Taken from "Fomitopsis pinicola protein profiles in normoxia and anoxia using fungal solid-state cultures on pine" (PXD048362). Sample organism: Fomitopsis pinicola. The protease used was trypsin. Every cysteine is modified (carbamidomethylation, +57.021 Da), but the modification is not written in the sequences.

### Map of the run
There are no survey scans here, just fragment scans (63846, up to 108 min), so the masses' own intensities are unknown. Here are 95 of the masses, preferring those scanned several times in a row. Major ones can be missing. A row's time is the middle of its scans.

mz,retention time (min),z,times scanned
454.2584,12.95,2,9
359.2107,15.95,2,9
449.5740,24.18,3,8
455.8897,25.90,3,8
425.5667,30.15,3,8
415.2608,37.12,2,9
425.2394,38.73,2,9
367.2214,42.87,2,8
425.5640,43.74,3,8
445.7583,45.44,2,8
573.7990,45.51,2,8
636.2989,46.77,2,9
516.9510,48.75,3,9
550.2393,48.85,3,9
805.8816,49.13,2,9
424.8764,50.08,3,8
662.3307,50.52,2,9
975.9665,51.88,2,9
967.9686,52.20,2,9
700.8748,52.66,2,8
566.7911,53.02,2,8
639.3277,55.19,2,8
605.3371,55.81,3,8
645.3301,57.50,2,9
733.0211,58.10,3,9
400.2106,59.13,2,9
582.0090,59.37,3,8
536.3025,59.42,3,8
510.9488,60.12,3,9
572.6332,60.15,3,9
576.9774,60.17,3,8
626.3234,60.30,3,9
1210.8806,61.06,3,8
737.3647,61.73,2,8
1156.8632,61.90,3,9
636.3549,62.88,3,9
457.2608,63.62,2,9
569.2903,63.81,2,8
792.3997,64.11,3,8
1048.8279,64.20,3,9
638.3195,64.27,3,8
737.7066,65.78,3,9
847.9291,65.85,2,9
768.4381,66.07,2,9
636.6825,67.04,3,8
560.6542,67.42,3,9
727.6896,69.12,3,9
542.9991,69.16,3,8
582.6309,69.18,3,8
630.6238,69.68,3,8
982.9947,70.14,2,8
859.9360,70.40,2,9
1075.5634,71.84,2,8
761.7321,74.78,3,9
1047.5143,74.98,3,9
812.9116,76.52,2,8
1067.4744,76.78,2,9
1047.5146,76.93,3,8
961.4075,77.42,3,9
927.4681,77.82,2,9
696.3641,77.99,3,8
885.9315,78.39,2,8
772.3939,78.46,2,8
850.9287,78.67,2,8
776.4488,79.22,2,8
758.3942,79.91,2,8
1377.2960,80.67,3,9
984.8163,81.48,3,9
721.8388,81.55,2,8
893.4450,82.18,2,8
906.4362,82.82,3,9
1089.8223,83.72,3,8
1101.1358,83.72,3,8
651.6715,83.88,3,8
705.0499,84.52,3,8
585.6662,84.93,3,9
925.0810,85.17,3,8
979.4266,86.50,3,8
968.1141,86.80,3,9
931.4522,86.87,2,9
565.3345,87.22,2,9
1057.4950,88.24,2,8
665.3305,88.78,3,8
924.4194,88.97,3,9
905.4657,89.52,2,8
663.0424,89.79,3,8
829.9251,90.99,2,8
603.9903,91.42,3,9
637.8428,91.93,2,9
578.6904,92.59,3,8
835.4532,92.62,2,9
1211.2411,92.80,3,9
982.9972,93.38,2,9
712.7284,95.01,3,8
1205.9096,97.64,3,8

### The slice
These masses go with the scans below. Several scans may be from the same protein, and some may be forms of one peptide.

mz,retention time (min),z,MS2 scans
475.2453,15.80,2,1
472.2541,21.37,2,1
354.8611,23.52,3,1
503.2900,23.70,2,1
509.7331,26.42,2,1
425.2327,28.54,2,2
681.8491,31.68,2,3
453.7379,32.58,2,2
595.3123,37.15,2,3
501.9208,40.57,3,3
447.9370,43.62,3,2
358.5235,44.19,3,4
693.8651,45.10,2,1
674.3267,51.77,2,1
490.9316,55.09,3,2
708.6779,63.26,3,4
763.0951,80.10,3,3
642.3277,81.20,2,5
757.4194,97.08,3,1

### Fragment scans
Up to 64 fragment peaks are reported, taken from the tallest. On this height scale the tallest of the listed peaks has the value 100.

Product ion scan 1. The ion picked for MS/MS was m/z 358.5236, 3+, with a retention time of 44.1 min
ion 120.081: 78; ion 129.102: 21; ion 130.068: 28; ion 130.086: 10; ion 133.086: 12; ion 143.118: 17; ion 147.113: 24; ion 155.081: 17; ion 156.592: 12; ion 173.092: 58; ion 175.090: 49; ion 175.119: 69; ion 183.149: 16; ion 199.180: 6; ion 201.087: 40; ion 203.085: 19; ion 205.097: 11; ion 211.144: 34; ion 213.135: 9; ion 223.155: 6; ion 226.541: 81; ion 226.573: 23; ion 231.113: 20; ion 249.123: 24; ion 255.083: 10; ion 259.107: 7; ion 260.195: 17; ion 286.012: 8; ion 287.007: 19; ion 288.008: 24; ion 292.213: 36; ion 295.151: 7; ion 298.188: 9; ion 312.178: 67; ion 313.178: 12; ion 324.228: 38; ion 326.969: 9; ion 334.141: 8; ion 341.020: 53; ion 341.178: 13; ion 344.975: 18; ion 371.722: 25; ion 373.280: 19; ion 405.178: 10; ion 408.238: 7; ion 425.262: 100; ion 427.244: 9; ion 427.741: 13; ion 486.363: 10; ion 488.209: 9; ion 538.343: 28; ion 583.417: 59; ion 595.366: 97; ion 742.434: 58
Fragment matches: 175.119 y1 +R | 312.178 y2 +H | 156.592 y2(2+) | 425.262 y3 +L | 213.135 y3(2+) | 538.343 y4 +I | 595.366 y5 +G | 298.188 y5(2+) | 742.434 y6 +F | 371.722 y6(2+) | 203.085 b2 +MA | 295.151 y2-17 | 408.238 y3-17 | 175.090 a2 | 173.092 int. AE-28 | 201.087 int. AE | 205.097 int. FG | 334.141 int. EFG | 405.178 int. AEFG | 120.081 F immonium
Sequence: MAEFGILHR (confidence 99%)
From: Probable threonine--tRNA ligase, cytoplasmic (FOMPIDRAFT_1026618, S8F2H6, Fomitopsis schrenkii)

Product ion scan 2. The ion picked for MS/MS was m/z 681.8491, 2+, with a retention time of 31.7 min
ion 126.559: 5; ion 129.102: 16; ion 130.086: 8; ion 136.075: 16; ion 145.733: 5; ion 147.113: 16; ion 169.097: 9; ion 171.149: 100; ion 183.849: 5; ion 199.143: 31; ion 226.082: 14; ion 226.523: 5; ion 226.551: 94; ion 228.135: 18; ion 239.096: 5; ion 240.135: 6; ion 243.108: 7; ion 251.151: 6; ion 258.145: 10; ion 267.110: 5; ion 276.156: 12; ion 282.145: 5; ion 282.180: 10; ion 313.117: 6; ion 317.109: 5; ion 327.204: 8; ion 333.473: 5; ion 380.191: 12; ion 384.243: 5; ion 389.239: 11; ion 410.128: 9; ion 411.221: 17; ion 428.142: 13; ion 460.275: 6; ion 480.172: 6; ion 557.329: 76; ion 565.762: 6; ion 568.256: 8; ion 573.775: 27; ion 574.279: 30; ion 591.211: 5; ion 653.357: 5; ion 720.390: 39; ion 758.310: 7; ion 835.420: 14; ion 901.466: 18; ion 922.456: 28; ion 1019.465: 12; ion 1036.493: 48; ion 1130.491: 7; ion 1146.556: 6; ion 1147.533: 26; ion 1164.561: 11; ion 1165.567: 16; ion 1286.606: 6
Fragment matches: 147.113 y1 +K | 276.156 y2 +E | 389.239 y3 +L | 460.275 y4 +A | 557.329 y5 +P | 720.390 y6 +Y | 835.420 y7 +D | 922.456 y8 +S | 1036.493 y9 +N | 1164.561 y10 +Q | 199.143 b2 +VV | 327.204 b3 +Q | 129.102 y1-18 | 130.086 y1-17 | 258.145 y2-18 | 1019.465 y9-17 | 1146.556 y10-18 | 1147.533 y10-17 | 573.775 y10-18(2+) | 171.149 a2 | 169.097 int. PA | 228.135 int. VQ | 243.108 int. QN | 282.180 int. PAL | 317.109 int. NSD | 411.221 int. PALE | 480.172 int. NSDY | 136.075 Y immonium | 574.279 y10-18(2+) iso1 | 1165.567 y10 iso1
Sequence: VVQNSDYPALEK (confidence 99%)
From: Probable threonine--tRNA ligase, cytoplasmic (FOMPIDRAFT_1026618, S8F2H6, Fomitopsis schrenkii)

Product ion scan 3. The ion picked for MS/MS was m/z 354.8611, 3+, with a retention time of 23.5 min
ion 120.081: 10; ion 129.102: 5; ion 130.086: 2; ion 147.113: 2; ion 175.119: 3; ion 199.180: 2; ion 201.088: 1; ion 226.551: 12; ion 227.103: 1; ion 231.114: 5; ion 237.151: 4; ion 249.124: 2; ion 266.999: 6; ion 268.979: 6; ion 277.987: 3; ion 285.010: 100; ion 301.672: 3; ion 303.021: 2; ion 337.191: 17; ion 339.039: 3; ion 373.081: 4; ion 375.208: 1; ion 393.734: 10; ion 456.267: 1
Fragment matches: 175.119 y1 +R | 237.151 y4(2+) +AAR | 301.672 y5(2+) +E | 337.191 y6(2+) +A | 393.734 y7(2+) +L | 456.267 y4-17 | 249.124 a2 | 120.081 F immonium
Sequence: EFLAEAARR (confidence 99%)
From: Probable threonine--tRNA ligase, cytoplasmic (FOMPIDRAFT_1026618, S8F2H6, Fomitopsis schrenkii)

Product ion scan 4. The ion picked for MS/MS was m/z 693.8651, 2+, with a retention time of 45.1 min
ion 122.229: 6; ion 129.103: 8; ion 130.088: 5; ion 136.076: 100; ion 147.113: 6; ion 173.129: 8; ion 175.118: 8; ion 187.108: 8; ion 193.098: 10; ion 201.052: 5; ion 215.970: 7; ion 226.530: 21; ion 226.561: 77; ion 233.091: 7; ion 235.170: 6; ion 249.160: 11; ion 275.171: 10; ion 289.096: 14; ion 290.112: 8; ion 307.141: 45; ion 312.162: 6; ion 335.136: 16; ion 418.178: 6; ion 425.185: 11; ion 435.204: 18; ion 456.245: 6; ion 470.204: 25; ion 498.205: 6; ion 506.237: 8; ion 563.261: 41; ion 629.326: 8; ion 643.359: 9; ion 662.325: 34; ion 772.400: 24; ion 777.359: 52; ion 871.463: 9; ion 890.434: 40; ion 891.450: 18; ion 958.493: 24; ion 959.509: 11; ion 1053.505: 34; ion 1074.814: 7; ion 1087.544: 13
Fragment matches: 175.118 y1 +R | 643.359 y6 | 772.400 y7 +E | 871.463 y8 +V | 958.493 y9 +S | 1087.544 y10 +E | 187.108 b2 +VS
Sequence: VSLESVENSPAVR (confidence 90%)
From: phenylalanine--tRNA ligase (FOMPIDRAFT_1026494, S8DIW0, Fomitopsis schrenkii)
Likely co-fragmented peptide: GGGYYLDVGACQK, 2+, precursor 694.32. Ions: 147.113 y1 | 275.171 y2 | 335.136 b4 | 435.204 y3 | 506.237 y4 | 563.261 y5 | 777.359 y7 | 1053.505 y9

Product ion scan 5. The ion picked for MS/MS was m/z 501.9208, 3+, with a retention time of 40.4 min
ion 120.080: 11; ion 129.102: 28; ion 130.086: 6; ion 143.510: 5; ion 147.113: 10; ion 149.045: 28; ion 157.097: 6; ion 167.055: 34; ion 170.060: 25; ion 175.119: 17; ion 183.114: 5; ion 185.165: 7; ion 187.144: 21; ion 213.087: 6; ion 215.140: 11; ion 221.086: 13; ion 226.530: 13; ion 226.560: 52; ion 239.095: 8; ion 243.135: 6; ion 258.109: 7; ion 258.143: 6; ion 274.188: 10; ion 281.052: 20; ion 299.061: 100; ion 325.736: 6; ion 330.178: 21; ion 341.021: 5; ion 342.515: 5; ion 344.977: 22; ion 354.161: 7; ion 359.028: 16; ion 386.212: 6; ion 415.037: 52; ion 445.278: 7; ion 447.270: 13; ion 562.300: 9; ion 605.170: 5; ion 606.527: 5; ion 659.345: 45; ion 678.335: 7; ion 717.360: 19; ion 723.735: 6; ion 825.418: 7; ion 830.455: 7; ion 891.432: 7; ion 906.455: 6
Fragment matches: 175.119 y1 +R | 447.270 y4 +GSK | 562.300 y5 +D | 659.345 y6 +P | 330.178 y6(2+) | 891.432 y8 +TM | 258.109 b2 +QE | 354.161 b3-17
Sequence: QEIEITMPDGSKR (confidence 99%)
From: Probable threonine--tRNA ligase, cytoplasmic (FOMPIDRAFT_1026618, S8F2H6, Fomitopsis schrenkii)

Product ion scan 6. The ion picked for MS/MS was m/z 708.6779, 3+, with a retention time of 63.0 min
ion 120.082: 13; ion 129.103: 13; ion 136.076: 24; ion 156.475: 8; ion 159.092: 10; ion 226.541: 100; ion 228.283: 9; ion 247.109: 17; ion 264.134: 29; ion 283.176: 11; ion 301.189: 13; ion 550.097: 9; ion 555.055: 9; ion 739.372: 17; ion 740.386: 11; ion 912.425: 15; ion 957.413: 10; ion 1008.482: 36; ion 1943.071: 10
Fragment matches: 301.189 y3 +GPK | 739.372 y7 | 1008.482 y10 +PGD | 912.425 b16(2+) | 129.103 y1-18 | 283.176 y3-18 | 264.134 a2 | 120.082 F immonium | 136.076 Y immonium | 159.092 W immonium
Sequence: QYPGKWELNPGDGAFYGPK (confidence 60%)
From: Probable threonine--tRNA ligase, cytoplasmic (FOMPIDRAFT_1026618, S8F2H6, Fomitopsis schrenkii), if the peptide is right

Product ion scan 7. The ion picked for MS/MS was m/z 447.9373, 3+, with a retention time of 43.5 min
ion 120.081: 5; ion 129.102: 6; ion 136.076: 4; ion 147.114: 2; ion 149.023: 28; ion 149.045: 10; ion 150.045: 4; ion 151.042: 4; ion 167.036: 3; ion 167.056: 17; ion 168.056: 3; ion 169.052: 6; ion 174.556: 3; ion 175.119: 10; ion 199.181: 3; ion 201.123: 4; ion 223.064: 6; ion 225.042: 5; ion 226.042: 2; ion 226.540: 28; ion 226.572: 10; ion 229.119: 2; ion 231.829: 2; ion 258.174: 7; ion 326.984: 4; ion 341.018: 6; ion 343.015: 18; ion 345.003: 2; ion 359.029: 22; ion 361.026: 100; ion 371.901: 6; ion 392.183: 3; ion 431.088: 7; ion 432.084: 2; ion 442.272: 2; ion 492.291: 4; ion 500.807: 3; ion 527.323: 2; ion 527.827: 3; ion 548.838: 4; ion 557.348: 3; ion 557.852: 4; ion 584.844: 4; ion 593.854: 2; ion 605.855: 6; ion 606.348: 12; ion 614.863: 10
Fragment matches: 175.119 y1 +R | 258.174 y4(2+) +ALR | 500.807 y8(2+) | 557.348 y9(2+) +I | 371.901 y9(3+) | 614.863 y10(2+) +D | 229.119 b2 +ID | 492.291 y8-17(2+) | 548.838 y9-17(2+) | 605.855 y10-18(2+) | 606.348 y10-17(2+) | 201.123 a2 | 557.852 y9(2+) iso1
Sequence: IDITIRDALRR (confidence 99%)
From: Probable threonine--tRNA ligase, cytoplasmic (FOMPIDRAFT_1026618, S8F2H6, Fomitopsis schrenkii)

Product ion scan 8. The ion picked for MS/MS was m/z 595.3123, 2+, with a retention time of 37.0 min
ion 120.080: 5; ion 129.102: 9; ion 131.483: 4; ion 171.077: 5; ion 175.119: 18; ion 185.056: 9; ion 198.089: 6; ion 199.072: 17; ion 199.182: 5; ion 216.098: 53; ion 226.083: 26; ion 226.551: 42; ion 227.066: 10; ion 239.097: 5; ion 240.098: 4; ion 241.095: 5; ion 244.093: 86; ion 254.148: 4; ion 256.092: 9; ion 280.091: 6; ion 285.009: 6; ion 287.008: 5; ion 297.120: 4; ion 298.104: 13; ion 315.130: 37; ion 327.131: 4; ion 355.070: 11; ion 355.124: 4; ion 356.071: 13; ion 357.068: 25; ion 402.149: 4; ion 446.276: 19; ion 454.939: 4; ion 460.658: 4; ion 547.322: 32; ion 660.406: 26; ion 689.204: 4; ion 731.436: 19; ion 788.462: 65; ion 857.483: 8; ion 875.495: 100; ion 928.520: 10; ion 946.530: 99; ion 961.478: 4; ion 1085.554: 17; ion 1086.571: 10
Fragment matches: 175.119 y1 +R | 446.276 y4 +GLT | 547.322 y5 +T | 660.406 y6 +L | 731.436 y7 +A | 788.462 y8 +G | 875.495 y9 +S | 946.530 y10 +A | 244.093 b2 +NE | 315.130 b3 +A | 857.483 y9-18 | 928.520 y10-18 | 226.083 b2-18 | 227.066 b2-17 | 297.120 b3-18 | 298.104 b3-17 | 216.098 a2
Sequence: NEASGALTGLTR (confidence 99%)
From: Probable threonine--tRNA ligase, cytoplasmic (FOMPIDRAFT_1026618, S8F2H6, Fomitopsis schrenkii)

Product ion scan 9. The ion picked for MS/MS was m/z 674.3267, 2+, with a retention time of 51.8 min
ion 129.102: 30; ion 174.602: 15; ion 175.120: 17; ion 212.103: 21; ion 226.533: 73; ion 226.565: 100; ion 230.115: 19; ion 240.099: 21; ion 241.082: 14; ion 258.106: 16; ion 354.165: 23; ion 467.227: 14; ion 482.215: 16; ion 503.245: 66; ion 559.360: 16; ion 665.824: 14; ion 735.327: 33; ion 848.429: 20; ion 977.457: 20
Relative to scan 5, this peptide measures about 156.10 Da lighter. Recurring here: that scan's b2. Moved by the same mass: that scan's y6 to 503.245 (y5 here), y8 to 735.327 (y7 here).
Fragment matches: 503.245 y5 | 735.327 y7 +TM | 848.429 y8 +I | 977.457 y9 +E | 258.106 b2 +QE | 129.102 y1-18 | 240.099 b2-18 | 241.082 b2-17 | 354.165 b3-17 | 482.215 b4-18 | 230.115 a2 | 665.824 p-17(2+)
Sequence: QEIEITMPDGSK (confidence 90%)
From: Probable threonine--tRNA ligase, cytoplasmic (FOMPIDRAFT_1026618, S8F2H6, Fomitopsis schrenkii)

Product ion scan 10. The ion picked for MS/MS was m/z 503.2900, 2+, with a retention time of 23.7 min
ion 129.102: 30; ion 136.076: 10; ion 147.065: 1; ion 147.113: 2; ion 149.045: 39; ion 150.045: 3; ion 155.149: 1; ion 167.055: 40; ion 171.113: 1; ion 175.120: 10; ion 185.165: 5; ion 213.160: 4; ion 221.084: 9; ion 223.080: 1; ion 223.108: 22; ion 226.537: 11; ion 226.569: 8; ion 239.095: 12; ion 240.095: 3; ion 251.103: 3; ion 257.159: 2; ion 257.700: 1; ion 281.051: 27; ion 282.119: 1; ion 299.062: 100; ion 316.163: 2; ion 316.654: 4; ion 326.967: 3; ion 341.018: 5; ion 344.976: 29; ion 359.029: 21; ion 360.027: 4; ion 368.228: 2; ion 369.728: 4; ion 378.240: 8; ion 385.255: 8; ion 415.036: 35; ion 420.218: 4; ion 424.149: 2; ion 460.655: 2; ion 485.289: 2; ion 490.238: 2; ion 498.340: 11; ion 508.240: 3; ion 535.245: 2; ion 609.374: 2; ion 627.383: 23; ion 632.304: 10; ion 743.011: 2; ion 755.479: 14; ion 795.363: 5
Fragment matches: 175.120 y1 +R | 385.255 y3 +PI | 498.340 y4 +L | 627.383 y5 +E | 755.479 y6 +K | 378.240 y6(2+) | 251.103 b2 +SY | 508.240 b4 +KE | 368.228 y3-17 | 609.374 y5-18 | 369.728 y6-17(2+) | 223.108 a2 | 136.076 Y immonium
Sequence: SYKELPIR (confidence 99%)
From: Probable threonine--tRNA ligase, cytoplasmic (FOMPIDRAFT_1026618, S8F2H6, Fomitopsis schrenkii)
Likely co-fragmented peptide: VIYPDGSTR, 2+, precursor 504.26. Ions: 213.160 b2 | 420.218 y4 | 535.245 y5 | 632.304 y6 | 795.363 y7

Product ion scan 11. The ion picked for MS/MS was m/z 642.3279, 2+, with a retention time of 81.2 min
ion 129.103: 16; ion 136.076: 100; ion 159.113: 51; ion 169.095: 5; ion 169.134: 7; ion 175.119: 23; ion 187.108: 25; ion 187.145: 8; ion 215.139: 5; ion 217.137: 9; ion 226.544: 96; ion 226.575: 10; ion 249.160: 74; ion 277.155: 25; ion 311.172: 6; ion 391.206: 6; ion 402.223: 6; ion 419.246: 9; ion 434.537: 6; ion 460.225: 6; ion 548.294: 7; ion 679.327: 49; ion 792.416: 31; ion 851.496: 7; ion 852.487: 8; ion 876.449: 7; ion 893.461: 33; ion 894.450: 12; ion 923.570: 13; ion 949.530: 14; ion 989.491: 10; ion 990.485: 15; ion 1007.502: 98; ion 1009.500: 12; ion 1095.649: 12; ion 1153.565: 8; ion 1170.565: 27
Fragment matches: 175.119 y1 +R | 419.246 y3 +LM | 679.327 y5 +ME | 792.416 y6 +L | 893.461 y7 +T | 1007.502 y8 +N | 1170.565 y9 +Y | 277.155 b2 +IY | 989.491 y8-18 | 249.160 a2 | 187.145 int. TL-28 | 215.139 int. TL | 460.225 int. NTLM | 136.076 Y immonium
Sequence: IYNTLMELMR (confidence 99%)
From: Probable threonine--tRNA ligase, cytoplasmic (FOMPIDRAFT_1026618, S8F2H6, Fomitopsis schrenkii)

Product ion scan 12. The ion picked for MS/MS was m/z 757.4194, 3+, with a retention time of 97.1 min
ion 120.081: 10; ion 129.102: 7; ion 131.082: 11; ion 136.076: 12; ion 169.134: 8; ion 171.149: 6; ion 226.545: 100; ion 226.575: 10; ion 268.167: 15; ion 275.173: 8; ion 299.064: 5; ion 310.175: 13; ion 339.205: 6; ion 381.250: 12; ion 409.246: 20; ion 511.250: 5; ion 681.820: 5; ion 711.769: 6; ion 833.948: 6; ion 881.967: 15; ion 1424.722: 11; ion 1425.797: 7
Fragment matches: 275.173 y2 +QK | 1424.722 y12 | 881.967 y16(2+) | 310.175 b3 +(-17.03)-QVV | 409.246 b4 +V | 129.102 y1-18 | 381.250 a4 | 268.167 int. PVA | 120.081 F immonium | 136.076 Y immonium
Sequence: (-17.03)-QVVVVPVAAPFKDYASEIVQK (confidence 90%)
From: Probable threonine--tRNA ligase, cytoplasmic (FOMPIDRAFT_1026618, S8F2H6, Fomitopsis schrenkii)

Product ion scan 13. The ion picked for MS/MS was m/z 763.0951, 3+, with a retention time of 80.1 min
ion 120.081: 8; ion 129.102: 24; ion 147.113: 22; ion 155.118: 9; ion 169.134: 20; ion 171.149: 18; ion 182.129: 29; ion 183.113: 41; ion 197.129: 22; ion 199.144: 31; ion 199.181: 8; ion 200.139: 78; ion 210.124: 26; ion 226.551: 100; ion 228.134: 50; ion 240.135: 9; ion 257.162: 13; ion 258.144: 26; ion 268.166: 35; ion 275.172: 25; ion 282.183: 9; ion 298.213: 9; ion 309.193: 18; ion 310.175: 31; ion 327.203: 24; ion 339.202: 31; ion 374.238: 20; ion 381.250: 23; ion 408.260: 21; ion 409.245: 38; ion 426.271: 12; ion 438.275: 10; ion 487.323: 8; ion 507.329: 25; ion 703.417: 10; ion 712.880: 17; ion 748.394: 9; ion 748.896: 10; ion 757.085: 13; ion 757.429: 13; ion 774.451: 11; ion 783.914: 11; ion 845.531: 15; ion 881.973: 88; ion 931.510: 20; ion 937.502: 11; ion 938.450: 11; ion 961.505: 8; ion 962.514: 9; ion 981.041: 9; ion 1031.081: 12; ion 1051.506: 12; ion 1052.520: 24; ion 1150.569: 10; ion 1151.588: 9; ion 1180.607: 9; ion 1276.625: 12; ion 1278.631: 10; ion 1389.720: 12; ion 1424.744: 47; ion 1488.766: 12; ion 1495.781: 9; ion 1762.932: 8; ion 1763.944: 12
Against scan 12, the neutral mass is about 17.03 Da heavier. The peaks in common include scan 12's y2, y12 and y16(2+). Shifted by that mass: scan 12's b3 to 327.203, b4 to 426.271.
Fragment matches: 147.113 y1 +K | 275.172 y2 +Q | 374.238 y3 +V | 487.323 y4 +I | 937.502 y8 | 1052.520 y9 +D | 1180.607 y10 +K | 1424.744 y12 +PF | 712.880 y12(2+) | 1495.781 y13 +A | 748.394 y13(2+) | 783.914 y14(2+) +A | 1762.932 y16 +PV | 881.973 y16(2+) | 931.510 y17(2+) +V | 981.041 y18(2+) +V | 228.134 b2 +QV | 327.203 b3 +V | 426.271 b4 +V | 757.429 b14(2+) | 129.102 y1-18 | 257.162 y2-18 | 258.144 y2-17 | 210.124 b2-18 | 309.193 b3-18 | 310.175 b3-17 | 408.260 b4-18 | 409.245 b4-17 | 507.329 b5-18 | 845.531 b9-18 | 200.139 a2 | 757.085 p-18(3+) | 169.134 int. VP-28 | 171.149 int. VV-28 | 197.129 int. VP | 199.144 int. VV | 240.135 int. AAP | 268.166 int. PVA | 298.213 int. VVV | 339.202 int. PVAA | 120.081 F immonium | 748.896 y13(2+) iso1 | 1763.944 y16 iso1
Sequence: QVVVVPVAAPFKDYASEIVQK (confidence 99%)
From: Probable threonine--tRNA ligase, cytoplasmic (FOMPIDRAFT_1026618, S8F2H6, Fomitopsis schrenkii)

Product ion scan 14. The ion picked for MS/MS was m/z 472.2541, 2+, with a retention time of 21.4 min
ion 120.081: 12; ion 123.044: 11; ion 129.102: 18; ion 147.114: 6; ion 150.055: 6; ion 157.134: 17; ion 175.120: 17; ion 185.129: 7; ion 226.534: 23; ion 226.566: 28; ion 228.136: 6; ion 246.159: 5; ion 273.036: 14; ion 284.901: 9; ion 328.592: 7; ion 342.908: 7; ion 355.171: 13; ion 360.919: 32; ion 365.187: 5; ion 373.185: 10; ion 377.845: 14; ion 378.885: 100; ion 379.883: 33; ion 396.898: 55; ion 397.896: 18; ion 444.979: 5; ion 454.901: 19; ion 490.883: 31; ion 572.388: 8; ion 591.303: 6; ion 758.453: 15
Fragment matches: no assignments
Sequence: unidentified

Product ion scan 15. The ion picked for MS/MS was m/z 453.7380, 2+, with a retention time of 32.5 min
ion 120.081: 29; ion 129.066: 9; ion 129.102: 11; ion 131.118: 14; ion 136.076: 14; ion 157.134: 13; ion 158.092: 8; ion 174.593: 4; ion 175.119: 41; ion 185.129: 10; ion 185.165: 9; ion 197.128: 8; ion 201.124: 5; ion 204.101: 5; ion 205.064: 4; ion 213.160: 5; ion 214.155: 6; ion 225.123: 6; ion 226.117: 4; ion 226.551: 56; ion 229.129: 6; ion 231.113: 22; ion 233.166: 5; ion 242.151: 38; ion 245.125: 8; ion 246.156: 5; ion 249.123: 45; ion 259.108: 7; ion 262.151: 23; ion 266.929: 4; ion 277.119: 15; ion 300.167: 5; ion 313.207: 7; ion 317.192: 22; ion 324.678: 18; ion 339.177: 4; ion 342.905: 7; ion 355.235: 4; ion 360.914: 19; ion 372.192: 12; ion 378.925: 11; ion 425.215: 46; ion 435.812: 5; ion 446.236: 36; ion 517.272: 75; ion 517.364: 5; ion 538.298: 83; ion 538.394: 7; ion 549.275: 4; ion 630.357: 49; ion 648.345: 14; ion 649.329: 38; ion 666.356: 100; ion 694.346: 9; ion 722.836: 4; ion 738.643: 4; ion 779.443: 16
Fragment matches: 175.119 y1 +R | 246.156 y2 +A | 317.192 y3 +A | 446.236 y4 +E | 517.272 y5 +A | 630.357 y6 +L | 277.119 b2 +EF | 158.092 y1-17 | 229.129 y2-17 | 300.167 y3-17 | 259.108 b2-18 | 372.192 b3-18 | 249.123 a2 | 120.081 F immonium
Sequence: EFLAEAAR (confidence 95%)
From: Probable threonine--tRNA ligase, cytoplasmic (FOMPIDRAFT_1026618, S8F2H6, Fomitopsis schrenkii)
Likely co-fragmented peptide: GAIQLYSR, 2+, precursor 454.25. Ions: 129.066 b2 | 242.151 b3 | 262.151 y2 | 425.215 y3 | 538.298 y4 | 666.356 y5 | 779.443 y6

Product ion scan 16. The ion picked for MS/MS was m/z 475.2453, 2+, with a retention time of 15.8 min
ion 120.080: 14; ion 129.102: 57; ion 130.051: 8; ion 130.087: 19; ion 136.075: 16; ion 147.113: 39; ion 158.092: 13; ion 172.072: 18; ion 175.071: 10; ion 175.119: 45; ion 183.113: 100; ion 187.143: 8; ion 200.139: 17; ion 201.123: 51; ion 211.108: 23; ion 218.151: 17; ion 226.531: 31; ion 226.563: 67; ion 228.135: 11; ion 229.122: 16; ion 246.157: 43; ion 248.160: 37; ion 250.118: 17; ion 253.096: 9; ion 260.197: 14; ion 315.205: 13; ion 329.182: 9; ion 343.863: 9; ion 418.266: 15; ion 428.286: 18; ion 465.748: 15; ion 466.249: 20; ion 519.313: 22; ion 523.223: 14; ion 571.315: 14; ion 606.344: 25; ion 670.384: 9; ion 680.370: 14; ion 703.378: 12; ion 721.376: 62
Fragment matches: 147.113 y1 +K | 260.197 y2 +L | 418.266 y4 +GT | 519.313 y5 +T | 606.344 y6 +S | 721.376 y7 +D | 129.102 y1-18 | 130.087 y1-17 | 211.108 b2-18 | 201.123 a2
Sequence: EVDSTGTLK (confidence 99%)
From: phenylalanine--tRNA ligase (FOMPIDRAFT_1026494, S8DIW0, Fomitopsis schrenkii)

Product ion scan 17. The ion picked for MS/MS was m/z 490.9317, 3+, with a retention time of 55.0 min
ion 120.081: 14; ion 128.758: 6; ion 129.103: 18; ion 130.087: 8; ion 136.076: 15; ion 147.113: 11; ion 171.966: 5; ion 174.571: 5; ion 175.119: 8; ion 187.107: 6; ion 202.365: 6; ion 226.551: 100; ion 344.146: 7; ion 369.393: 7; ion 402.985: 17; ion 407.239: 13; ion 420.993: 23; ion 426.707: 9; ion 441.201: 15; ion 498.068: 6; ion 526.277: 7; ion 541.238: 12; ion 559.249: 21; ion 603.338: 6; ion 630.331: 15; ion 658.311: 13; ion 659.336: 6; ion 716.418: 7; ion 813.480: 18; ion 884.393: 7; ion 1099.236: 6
Fragment matches: 147.113 y1 +K | 603.338 y5 | 716.418 y6 +L | 813.480 y7 +P | 407.239 y7(2+) | 559.249 b5 | 658.311 b6 +V | 129.103 y1-18 | 130.087 y1-17 | 541.238 b5-18 | 344.146 int. LDD | 441.201 int. PLDD
Sequence: GRDETVPLDDIIK (confidence 90%)
From: Probable threonine--tRNA ligase, cytoplasmic (FOMPIDRAFT_1026618, S8F2H6, Fomitopsis schrenkii)

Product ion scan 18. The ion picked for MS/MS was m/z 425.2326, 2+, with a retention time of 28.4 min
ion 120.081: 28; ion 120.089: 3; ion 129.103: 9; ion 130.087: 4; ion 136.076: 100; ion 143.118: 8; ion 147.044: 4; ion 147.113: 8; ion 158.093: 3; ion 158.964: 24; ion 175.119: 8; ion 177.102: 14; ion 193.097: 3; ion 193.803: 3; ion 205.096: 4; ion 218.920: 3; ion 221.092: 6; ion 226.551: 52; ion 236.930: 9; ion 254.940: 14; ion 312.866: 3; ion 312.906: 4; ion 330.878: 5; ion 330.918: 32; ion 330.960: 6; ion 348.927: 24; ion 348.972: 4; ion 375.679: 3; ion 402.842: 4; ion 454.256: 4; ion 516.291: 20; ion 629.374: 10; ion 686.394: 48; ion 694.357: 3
Fragment matches: 175.119 y1 +R | 516.291 y4 +NNI | 629.374 y5 +I | 686.394 y6 +G | 221.092 b2 +YG | 158.093 y1-17 | 193.097 a2 | 136.076 Y immonium
Sequence: YGINNIR (confidence 98%)
From: phenylalanine--tRNA ligase (FOMPIDRAFT_1026494, S8DIW0, Fomitopsis schrenkii)

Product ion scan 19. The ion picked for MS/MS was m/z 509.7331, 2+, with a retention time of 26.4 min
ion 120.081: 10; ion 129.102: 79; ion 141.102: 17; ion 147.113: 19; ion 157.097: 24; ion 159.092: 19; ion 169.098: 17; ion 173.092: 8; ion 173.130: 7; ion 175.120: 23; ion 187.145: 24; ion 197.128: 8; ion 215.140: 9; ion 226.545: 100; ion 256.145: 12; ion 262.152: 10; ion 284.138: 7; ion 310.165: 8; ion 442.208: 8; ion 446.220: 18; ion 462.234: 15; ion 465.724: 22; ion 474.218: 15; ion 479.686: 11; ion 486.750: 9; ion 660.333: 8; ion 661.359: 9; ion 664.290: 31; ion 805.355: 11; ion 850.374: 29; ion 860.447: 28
Fragment matches: 175.120 y1 +R | 262.152 y2 +S | 462.234 y4 +AE | 664.290 y6 +SD | 850.374 y7 +W | 474.218 y8(2+) +P | 169.098 b2 +AP | 442.208 b4 +WS | 141.102 a2 | 159.092 W immonium
Sequence: APWSDAESR (confidence 99%)
From: phenylalanine--tRNA ligase (FOMPIDRAFT_1026494, S8DIW0, Fomitopsis schrenkii)

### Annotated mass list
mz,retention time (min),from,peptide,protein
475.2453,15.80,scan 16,EVDSTGTLK,phenylalanine--tRNA ligase (S8DIW0)
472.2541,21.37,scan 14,no label,-
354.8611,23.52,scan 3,EFLAEAARR,"Probable threonine--tRNA ligase, cytoplasmic (S8F2H6)"
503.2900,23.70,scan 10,SYKELPIR,"Probable threonine--tRNA ligase, cytoplasmic (S8F2H6)"
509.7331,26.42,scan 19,APWSDAESR,phenylalanine--tRNA ligase (S8DIW0)
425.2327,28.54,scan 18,YGINNIR,phenylalanine--tRNA ligase (S8DIW0)
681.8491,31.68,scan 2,VVQNSDYPALEK,"Probable threonine--tRNA ligase, cytoplasmic (S8F2H6)"
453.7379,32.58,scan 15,EFLAEAAR,"Probable threonine--tRNA ligase, cytoplasmic (S8F2H6)"
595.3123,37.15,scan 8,NEASGALTGLTR,"Probable threonine--tRNA ligase, cytoplasmic (S8F2H6)"
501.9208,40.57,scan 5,QEIEITMPDGSKR,"Probable threonine--tRNA ligase, cytoplasmic (S8F2H6)"
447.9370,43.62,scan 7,IDITIRDALRR,"Probable threonine--tRNA ligase, cytoplasmic (S8F2H6)"
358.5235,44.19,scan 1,MAEFGILHR,"Probable threonine--tRNA ligase, cytoplasmic (S8F2H6)"
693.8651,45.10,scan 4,VSLESVENSPAVR,phenylalanine--tRNA ligase (S8DIW0)
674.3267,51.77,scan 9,QEIEITMPDGSK,"Probable threonine--tRNA ligase, cytoplasmic (S8F2H6)"
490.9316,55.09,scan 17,GRDETVPLDDIIK,"Probable threonine--tRNA ligase, cytoplasmic (S8F2H6)"
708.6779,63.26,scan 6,QYPGKWELNPGDGAFYGPK (uncertain),"Probable threonine--tRNA ligase, cytoplasmic (S8F2H6), if the peptide is right"
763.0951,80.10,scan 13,QVVVVPVAAPFKDYASEIVQK,"Probable threonine--tRNA ligase, cytoplasmic (S8F2H6)"
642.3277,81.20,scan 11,IYNTLMELMR,"Probable threonine--tRNA ligase, cytoplasmic (S8F2H6)"
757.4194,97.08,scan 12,(-17.03)-QVVVVPVAAPFKDYASEIVQK,"Probable threonine--tRNA ligase, cytoplasmic (S8F2H6)"

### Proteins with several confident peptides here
- Scans 1, 2, 3, 5, 7, 8, 9, 10, 11, 12, 13, 15 and 17: 12 peptides of Probable threonine--tRNA ligase, cytoplasmic (FOMPIDRAFT_1026618, S8F2H6, Fomitopsis schrenkii). These scans cover residues 78-90, 190-201, 311-319, 350-359, 424-452, 543-553, 623-643 and 700-712 of its 728 residues. Scan 6 may belong here too.
- Scans 4, 16, 18 and 19: 4 peptides of phenylalanine--tRNA ligase (FOMPIDRAFT_1026494, S8DIW0, Fomitopsis schrenkii). These scans cover residues 149-157, 319-327, 503-509 and 516-528 of its 529 residues.